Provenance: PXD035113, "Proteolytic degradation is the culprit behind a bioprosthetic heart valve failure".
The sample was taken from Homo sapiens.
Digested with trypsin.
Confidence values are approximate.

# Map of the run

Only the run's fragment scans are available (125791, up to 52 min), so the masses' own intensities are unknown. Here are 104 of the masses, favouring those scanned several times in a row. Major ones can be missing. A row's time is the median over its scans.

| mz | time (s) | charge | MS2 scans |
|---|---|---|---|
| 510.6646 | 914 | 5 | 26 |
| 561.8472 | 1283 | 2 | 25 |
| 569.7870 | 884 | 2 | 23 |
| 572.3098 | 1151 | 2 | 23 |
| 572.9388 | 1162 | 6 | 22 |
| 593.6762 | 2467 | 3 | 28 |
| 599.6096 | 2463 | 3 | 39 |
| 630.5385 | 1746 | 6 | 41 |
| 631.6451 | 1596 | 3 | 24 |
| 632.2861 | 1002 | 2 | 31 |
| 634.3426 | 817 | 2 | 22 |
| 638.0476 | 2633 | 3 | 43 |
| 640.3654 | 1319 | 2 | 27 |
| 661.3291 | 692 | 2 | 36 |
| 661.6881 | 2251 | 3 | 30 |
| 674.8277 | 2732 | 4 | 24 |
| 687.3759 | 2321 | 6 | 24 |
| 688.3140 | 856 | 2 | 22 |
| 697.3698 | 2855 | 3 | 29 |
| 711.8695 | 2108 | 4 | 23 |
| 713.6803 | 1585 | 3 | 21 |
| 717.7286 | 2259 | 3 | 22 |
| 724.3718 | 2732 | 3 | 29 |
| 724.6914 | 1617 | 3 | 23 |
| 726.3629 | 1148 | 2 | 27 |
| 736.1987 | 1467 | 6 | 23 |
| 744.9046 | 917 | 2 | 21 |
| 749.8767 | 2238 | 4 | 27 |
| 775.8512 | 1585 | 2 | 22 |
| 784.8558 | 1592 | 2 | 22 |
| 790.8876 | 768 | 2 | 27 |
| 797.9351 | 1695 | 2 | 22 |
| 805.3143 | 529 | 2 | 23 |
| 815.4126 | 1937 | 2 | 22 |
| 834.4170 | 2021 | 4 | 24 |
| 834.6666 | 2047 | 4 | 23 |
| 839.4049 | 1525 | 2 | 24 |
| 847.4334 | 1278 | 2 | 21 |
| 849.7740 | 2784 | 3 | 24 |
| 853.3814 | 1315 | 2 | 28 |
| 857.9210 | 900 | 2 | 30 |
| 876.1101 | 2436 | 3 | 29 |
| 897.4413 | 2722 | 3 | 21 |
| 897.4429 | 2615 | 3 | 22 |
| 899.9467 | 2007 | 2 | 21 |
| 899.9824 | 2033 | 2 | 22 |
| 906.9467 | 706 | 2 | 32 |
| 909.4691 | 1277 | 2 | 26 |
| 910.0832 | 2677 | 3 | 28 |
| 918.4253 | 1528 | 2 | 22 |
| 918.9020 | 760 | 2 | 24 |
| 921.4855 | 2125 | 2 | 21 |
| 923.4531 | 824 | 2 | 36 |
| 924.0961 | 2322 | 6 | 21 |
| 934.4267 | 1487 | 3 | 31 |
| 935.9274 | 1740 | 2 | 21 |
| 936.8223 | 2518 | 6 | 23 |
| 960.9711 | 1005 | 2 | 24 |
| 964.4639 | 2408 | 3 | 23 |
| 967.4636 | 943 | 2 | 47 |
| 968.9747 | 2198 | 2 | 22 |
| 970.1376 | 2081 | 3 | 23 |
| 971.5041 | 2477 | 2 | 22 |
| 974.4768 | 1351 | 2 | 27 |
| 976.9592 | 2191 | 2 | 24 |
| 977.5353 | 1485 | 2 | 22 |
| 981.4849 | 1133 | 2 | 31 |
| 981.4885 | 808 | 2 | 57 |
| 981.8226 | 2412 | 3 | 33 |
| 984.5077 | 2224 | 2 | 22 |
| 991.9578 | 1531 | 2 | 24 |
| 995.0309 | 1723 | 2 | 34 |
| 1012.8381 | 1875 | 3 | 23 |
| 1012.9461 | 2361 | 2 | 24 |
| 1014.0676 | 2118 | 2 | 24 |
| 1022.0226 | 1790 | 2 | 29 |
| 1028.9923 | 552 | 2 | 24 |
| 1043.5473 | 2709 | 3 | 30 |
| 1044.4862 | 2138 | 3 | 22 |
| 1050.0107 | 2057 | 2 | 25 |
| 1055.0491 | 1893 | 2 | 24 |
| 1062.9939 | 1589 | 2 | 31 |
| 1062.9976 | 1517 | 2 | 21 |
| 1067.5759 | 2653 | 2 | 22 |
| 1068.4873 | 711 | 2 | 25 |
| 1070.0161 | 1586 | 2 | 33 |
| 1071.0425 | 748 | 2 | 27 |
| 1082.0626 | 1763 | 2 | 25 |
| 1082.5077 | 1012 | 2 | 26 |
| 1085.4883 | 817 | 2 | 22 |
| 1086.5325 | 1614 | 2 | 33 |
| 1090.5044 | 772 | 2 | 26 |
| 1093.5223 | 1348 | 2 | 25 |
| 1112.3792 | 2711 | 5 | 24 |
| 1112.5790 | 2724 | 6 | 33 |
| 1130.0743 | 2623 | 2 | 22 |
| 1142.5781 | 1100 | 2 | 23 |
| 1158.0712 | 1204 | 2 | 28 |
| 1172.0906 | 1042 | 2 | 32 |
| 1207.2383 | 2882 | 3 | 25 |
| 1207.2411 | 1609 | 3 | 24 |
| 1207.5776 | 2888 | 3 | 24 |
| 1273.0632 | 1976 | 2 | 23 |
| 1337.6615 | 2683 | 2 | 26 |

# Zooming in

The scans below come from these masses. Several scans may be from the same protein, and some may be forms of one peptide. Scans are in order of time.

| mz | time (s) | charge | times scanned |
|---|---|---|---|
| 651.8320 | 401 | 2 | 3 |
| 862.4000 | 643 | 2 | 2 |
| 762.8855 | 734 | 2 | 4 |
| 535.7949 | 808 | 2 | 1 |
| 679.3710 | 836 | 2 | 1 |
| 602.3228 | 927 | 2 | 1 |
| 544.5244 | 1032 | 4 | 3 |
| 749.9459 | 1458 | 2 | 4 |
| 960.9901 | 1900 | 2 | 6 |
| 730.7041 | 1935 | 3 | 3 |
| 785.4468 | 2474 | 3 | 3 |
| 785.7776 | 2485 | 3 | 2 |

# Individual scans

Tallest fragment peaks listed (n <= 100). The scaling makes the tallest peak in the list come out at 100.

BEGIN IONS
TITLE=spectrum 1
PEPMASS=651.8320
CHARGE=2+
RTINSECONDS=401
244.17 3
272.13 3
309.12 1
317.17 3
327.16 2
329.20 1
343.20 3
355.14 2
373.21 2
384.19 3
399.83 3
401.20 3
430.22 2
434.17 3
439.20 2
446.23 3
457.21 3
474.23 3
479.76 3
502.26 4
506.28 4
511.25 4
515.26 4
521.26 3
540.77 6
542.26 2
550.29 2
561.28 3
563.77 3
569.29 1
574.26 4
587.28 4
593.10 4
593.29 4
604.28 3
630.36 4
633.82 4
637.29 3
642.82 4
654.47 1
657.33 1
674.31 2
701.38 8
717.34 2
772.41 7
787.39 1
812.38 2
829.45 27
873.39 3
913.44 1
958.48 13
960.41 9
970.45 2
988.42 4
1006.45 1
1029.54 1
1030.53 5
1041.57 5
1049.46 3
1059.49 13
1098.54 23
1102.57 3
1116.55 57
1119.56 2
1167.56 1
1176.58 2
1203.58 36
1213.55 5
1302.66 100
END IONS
Match: VSSAEGAAKEEPK (high)
Fragment matches:
244.17 y(2)
327.16 b(4)-H2O
373.21 y(3)
401.20 b(9)++
446.23 a(5)
457.21 b(10)-NH3++
474.23 b(5)
515.26 y(10)++
593.29 y(12)-H2O++
630.36 y(5)
642.82 precursor-H2O++
701.38 y(6)
772.41 y(7)
829.45 y(8)
913.44 b(10)-NH3
958.48 y(9)
1029.54 y(10)
1059.49 b(11)
1098.54 y(11)-H2O
1116.55 y(11)
1203.58 y(12)
1302.66 precursor

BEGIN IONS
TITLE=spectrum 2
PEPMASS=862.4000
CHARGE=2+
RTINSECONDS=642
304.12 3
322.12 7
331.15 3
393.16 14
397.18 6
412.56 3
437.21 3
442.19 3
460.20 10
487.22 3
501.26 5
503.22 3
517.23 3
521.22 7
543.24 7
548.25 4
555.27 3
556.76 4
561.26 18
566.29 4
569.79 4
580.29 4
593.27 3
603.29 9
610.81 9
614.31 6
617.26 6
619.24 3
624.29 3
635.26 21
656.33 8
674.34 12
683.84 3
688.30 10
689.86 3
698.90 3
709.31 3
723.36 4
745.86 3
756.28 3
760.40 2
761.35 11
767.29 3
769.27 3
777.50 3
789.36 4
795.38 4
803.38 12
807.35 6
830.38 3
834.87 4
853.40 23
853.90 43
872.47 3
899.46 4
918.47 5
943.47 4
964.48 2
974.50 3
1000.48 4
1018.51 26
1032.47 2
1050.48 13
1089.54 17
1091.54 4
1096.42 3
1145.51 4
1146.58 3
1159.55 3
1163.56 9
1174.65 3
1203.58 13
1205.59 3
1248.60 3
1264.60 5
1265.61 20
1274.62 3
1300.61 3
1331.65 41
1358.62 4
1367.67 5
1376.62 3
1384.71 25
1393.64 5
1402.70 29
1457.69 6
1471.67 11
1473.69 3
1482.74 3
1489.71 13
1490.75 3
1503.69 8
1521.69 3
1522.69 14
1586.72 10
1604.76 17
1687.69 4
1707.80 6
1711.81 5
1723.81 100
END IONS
Match: TTQETIDKTANQASDT (high)
Fragment matches:
304.12 y(3)-H2O
322.12 y(3)
393.16 y(4)
442.19 b(4)-H2O
460.20 b(4)
503.22 y(5)-H2O
517.23 y(10)-NH3++
521.22 y(5)
543.24 b(5)-H2O
561.26 b(5)
617.26 y(6)-H2O
624.29 y(12)-NH3++
635.26 y(6)
656.33 b(6)-H2O
674.34 b(6)
688.30 y(7)-H2O
761.35 y(14)++
789.36 b(7)
807.35 y(8)
853.40 precursor-H2O++
853.90 precursor-NH3++
899.46 b(8)-H2O
1000.48 b(9)-H2O
1018.51 b(9)
1032.47 y(10)-H2O
1050.48 y(10)
1089.54 b(10)
1163.56 y(11)
1203.58 b(11)
1264.60 y(12)
1331.65 b(12)
1376.62 y(13)-NH3
1393.64 y(13)
1402.70 b(13)
1489.71 b(14)
1503.69 y(14)-H2O
1521.69 y(14)
1586.72 b(15)-H2O
1604.76 b(15)
1723.81 precursor

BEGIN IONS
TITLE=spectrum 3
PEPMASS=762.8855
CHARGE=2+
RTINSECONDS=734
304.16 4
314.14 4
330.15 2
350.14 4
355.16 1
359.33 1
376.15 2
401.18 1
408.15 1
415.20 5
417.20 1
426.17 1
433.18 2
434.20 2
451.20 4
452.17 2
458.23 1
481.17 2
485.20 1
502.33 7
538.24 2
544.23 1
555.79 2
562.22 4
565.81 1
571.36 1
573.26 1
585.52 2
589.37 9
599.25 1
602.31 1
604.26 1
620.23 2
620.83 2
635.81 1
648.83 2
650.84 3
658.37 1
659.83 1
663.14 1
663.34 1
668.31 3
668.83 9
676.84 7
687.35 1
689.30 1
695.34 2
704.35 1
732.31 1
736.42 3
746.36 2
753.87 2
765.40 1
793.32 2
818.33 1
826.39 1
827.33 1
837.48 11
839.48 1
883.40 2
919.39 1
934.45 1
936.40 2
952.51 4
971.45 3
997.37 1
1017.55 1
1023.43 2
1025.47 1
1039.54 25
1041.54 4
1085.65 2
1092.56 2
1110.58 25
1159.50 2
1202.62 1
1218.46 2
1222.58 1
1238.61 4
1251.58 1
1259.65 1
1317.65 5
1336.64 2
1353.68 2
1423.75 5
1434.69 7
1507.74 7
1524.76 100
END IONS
Match: TANQASDTFSGIGKK (high)
Fragment matches:
401.18 internal NQAS
415.20 b(4)
502.33 y(5)
555.79 y(11)++
571.36 y(6)-H2O
573.26 b(6)
589.37 y(6)
676.84 y(13)++
736.42 y(7)
753.87 precursor-H2O++
837.48 y(8)
919.39 b(9)-NH3
936.40 b(9)
952.51 y(9)
1023.43 b(10)
1039.54 y(10)
1092.56 y(11)-H2O
1110.58 y(11)
1524.76 precursor

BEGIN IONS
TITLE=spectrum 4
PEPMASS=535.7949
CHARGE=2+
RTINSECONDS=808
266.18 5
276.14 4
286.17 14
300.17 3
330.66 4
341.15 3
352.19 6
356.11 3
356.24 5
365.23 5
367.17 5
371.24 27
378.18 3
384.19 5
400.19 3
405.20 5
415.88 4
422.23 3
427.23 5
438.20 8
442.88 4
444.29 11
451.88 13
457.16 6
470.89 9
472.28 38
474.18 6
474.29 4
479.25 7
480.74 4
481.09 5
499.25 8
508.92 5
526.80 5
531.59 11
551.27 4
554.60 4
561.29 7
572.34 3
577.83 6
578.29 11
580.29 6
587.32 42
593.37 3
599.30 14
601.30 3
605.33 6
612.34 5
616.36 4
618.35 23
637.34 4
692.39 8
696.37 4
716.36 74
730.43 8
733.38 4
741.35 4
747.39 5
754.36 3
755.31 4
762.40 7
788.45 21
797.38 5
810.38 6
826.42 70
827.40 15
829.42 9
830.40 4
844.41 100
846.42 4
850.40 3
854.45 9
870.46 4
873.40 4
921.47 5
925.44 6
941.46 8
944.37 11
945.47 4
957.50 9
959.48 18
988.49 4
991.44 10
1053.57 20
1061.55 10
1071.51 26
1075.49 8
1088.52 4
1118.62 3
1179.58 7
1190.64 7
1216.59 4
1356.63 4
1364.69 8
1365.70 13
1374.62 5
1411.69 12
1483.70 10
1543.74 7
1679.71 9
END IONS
Match: LLQEDTPVR (high)
Fragment matches:
371.24 y(3)
472.28 y(4)
474.18 internal QEDT
479.25 y(8)++
526.80 precursor-H2O++
587.32 y(5)
599.30 b(5)
716.36 y(6)
827.40 y(7)-NH3
844.41 y(7)
957.50 y(8)
Another precursor seems to contribute: HKVYAC[Carbamidomethyl]EVTHQGLSSPVTK [z=4] - b(3) 365.23, y(6) 618.35, y(8) 788.45, y(10) 1053.57, b(9) 1088.52

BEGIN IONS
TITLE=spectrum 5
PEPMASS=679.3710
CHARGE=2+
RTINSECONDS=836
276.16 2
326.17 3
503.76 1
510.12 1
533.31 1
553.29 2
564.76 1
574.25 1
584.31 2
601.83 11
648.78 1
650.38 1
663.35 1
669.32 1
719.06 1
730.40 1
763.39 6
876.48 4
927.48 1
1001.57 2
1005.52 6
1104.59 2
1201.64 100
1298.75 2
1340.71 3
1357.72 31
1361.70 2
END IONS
Match: GVPVEITEKETR (high)
Fragment matches:
326.17 internal PVE
533.31 y(4)
763.39 y(6)
876.48 y(7)
1005.52 y(8)
1104.59 y(9)
1201.64 y(10)
1357.72 precursor

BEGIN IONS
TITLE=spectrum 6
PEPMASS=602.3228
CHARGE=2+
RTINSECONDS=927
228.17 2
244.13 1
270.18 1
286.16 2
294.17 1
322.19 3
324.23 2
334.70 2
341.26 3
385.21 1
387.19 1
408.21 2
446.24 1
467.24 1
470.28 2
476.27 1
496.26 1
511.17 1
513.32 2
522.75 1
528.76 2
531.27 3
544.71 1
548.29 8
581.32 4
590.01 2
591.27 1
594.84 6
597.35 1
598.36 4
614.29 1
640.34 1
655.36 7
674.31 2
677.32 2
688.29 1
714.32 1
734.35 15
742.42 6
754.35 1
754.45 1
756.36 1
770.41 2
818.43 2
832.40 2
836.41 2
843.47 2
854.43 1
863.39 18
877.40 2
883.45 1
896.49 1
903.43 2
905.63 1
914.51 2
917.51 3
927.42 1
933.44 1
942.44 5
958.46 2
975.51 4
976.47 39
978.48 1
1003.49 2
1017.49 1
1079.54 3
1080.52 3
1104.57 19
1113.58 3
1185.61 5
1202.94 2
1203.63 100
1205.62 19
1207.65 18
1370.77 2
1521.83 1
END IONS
Match: VKIEGEPEFR (high)
Fragment matches:
228.17 b(2)
322.19 y(2)
324.23 b(3)-NH3
341.26 b(3)
531.27 y(4)-NH3
548.29 y(4)
677.32 y(5)
734.35 y(6)
863.39 y(7)
958.46 y(8)-H2O
976.47 y(8)
1104.57 y(9)
1203.63 precursor

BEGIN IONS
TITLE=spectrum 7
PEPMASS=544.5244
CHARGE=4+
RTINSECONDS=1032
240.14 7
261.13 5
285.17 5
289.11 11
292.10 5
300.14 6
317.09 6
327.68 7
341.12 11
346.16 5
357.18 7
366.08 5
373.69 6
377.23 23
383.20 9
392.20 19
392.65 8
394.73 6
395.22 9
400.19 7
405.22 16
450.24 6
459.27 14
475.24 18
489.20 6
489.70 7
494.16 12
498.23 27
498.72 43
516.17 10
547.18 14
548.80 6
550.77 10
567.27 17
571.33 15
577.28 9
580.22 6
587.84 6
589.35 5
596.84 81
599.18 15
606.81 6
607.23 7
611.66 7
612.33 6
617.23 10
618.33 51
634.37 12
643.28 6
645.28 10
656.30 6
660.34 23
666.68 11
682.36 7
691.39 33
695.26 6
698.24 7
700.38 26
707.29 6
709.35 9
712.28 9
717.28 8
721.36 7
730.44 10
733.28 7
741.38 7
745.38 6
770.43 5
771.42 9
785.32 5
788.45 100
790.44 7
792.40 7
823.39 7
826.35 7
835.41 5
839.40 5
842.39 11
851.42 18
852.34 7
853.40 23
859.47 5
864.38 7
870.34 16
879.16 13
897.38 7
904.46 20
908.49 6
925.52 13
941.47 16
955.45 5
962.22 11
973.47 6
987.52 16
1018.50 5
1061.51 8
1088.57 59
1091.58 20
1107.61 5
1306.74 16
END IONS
Match: C[Carbamidomethyl]QEEVSHIPAVHPGSFRPK (fairly high)
Fragment matches:
394.73 y(7)++
405.22 internal PAVH
547.18 b(4)
596.84 y(11)++
634.37 y(5)
691.39 y(6)
733.28 b(6)
770.43 y(7)-H2O
771.42 y(7)-NH3
788.45 y(7)
852.34 b(7)-H2O
870.34 b(7)
908.49 y(8)-NH3

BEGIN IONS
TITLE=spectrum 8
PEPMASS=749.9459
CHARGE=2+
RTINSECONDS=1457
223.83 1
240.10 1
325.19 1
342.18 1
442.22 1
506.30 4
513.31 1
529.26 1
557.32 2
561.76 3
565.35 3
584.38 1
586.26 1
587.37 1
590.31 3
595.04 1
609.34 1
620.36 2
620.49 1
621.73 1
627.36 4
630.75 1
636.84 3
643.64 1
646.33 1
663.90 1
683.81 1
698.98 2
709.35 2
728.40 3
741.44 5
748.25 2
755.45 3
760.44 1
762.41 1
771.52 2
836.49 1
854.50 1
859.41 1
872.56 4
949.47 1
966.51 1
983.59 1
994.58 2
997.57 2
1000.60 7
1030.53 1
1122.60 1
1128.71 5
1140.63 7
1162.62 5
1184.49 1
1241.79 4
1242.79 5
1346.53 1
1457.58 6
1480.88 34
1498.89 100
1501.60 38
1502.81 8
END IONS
Match: ELAGKDPKTTVVLK (fairly high)
Fragment matches:
620.36 b(12)++
741.44 precursor-NH3++
983.59 y(9)-NH3
1000.60 y(9)
1122.60 b(11)-H2O
1128.71 y(10)
1140.63 b(11)
1498.89 precursor

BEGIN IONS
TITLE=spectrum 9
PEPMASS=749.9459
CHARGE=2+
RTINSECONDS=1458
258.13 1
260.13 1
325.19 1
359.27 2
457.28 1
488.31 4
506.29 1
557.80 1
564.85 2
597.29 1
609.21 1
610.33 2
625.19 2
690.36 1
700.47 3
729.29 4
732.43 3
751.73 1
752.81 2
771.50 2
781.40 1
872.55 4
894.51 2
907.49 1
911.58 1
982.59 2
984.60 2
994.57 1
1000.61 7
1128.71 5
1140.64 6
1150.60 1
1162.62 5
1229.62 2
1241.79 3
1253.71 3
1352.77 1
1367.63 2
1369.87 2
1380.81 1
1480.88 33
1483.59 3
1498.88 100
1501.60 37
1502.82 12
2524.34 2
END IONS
Same precursor as scan 8 and at about the same time. Recurring here: scan 8's b(11), y(9) and y(10).
Match: ELAGKDPKTTVVLK (fairly high)
Fragment matches:
359.27 y(3)
564.85 y(10)++
597.29 b(6)-NH3
771.50 y(7)-NH3
982.59 y(9)-H2O
1000.61 y(9)
1128.71 y(10)
1140.64 b(11)
1352.77 b(13)
1369.87 y(13)

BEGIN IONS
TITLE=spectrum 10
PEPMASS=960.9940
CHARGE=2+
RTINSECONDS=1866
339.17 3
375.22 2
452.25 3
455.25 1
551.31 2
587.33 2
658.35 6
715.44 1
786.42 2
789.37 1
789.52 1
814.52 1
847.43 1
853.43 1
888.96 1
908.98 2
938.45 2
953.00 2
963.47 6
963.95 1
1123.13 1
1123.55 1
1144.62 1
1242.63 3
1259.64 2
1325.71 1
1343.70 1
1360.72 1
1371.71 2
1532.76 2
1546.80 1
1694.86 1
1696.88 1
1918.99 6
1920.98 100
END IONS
Match: NIFWTDSNLDRIEVAK (fairly high)
Fragment matches:
715.44 y(6)
847.43 y(14)++
1144.62 y(10)
1242.63 y(11)-NH3
1259.64 y(11)
1343.70 y(12)-NH3
1360.72 y(12)
1546.80 y(13)
1920.98 precursor

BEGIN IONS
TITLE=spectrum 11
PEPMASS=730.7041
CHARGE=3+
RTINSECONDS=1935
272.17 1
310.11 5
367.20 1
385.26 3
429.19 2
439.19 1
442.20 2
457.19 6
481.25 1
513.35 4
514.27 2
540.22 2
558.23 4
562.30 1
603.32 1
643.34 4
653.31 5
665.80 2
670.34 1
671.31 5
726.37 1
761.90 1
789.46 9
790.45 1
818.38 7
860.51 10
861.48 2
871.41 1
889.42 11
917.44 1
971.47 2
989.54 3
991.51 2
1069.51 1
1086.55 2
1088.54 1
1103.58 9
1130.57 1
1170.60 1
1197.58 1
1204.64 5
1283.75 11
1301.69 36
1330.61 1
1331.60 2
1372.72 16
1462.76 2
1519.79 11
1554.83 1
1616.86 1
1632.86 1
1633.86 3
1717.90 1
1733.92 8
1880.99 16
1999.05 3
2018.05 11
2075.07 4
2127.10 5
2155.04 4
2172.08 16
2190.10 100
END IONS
Match: DGHFTLFAPTNEAFEKLPR (high)
Fragment matches:
272.17 y(2)
310.11 b(3)
385.26 y(3)
429.19 a(4)
442.20 internal PTNE
457.19 b(4)
513.35 y(4)
540.22 b(5)-H2O
558.23 b(5)
653.31 b(6)-H2O
665.80 b(12)++
671.31 b(6)
789.46 y(6)
818.38 b(7)
860.51 y(7)
871.41 b(8)-H2O
889.42 b(8)
989.54 y(8)
1069.51 b(10)-H2O
1086.55 y(9)-NH3
1103.58 y(9)
1204.64 y(10)
1301.69 y(11)
1330.61 b(12)
1372.72 y(12)
1519.79 y(13)
1632.86 y(14)
1633.86 y(14) 13C
1733.92 y(15)
1880.99 y(16)
2018.05 y(17)
2075.07 y(18)
2190.10 precursor

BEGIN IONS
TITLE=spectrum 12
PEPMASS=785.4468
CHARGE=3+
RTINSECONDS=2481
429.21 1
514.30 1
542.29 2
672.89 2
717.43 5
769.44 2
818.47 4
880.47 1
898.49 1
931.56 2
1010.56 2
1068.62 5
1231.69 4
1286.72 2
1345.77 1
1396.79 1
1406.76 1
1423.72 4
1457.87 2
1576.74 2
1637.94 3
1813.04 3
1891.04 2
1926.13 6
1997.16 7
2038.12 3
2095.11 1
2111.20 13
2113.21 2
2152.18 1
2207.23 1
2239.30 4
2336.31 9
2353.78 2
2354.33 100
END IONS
Match: DKNALQNIILYHLTPGVFIGK (high)
Fragment matches:
429.21 b(4)
514.30 a(5)
542.29 b(5)
672.89 y(12)++
717.43 y(7)
818.47 y(8)
898.49 y(16)-NH3++
931.56 y(9)
1010.56 b(9)
1068.62 y(10)
1231.69 y(11)
1286.72 b(11)
1406.76 b(12)-NH3
1457.87 y(13)
1813.04 y(16)
1891.04 b(17)
1926.13 y(17)
1997.16 y(18)
2038.12 b(18)
2111.20 y(19)
2239.30 y(20)
2354.33 precursor

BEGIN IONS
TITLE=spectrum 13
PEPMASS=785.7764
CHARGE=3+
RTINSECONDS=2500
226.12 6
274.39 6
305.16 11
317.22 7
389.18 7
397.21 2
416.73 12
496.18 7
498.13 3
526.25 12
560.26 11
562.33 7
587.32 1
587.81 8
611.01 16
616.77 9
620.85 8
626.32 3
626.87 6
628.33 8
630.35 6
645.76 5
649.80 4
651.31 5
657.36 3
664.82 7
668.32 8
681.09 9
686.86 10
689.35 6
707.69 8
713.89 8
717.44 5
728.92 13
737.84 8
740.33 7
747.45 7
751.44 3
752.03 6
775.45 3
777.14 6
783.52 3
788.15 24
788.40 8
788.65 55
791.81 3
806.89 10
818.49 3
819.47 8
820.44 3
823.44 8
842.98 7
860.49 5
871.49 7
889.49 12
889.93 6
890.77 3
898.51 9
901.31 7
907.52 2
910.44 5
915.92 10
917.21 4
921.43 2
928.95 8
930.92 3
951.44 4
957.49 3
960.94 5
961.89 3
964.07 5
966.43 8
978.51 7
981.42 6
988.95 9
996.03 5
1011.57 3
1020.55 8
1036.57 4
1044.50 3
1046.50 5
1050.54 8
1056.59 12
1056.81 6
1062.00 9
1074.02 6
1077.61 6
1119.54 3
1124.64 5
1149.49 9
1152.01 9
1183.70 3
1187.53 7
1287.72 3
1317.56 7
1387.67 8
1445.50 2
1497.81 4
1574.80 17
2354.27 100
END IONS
Match: DKNALQN[Deamidated]IILYHLTPGVFIGK (low) / DKNALQ[Deamidated]NIILYHLTPGVFIGK (very low)
Fragment matches, assuming the first:
226.12 b(2)-H2O
317.22 y(3)
717.44 y(7)
818.49 y(8)
898.51 y(16)-H2O++
907.52 y(16)++
964.07 y(17)++
1011.57 b(9)
1056.59 y(19)++
1124.64 b(10)
1287.72 b(11)

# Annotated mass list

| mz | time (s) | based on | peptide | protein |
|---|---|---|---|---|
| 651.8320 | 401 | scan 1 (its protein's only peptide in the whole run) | VSSAEGAAKEEPK | HMGN1 (rests on one peptide) |
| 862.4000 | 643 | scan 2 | TTQETIDKTANQASDT | ADIRF |
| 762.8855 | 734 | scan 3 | TANQASDTFSGIGKK | ADIRF |
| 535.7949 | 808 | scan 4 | LLQEDTPVR | a variant or close relative of POSTN |
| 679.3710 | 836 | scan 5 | GVPVEITEKETR | POSTN |
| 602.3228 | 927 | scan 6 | VKIEGEPEFR | POSTN |
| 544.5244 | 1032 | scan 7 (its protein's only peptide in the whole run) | C[Carbamidomethyl]QEEVSHIPAVHPGSFRPK | CD74 (rests on one peptide) |
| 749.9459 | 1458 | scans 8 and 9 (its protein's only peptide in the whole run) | ELAGKDPKTTVVLK | TDRD9 (rests on one peptide) |
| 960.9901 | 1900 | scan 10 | NIFWTDSNLDRIEVAK | NID1 |
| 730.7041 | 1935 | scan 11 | DGHFTLFAPTNEAFEKLPR | POSTN |
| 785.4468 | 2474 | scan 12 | DKNALQNIILYHLTPGVFIGK | POSTN |
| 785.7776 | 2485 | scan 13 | DKNALQN[Deamidated]IILYHLTPGVFIGK (only a guess) | POSTN, if the peptide is right |

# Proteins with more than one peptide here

- Scans 2 and 3: 2 peptides of Adipogenesis regulatory factor (ADIRF, Q15847). These scans cover residues 49-71 of its 76 residues.
- Scans 4, 5, 6, 11 and 12: 5 peptides of Periostin (POSTN, Q15063) or of its close relatives. Scan 13 may belong here too.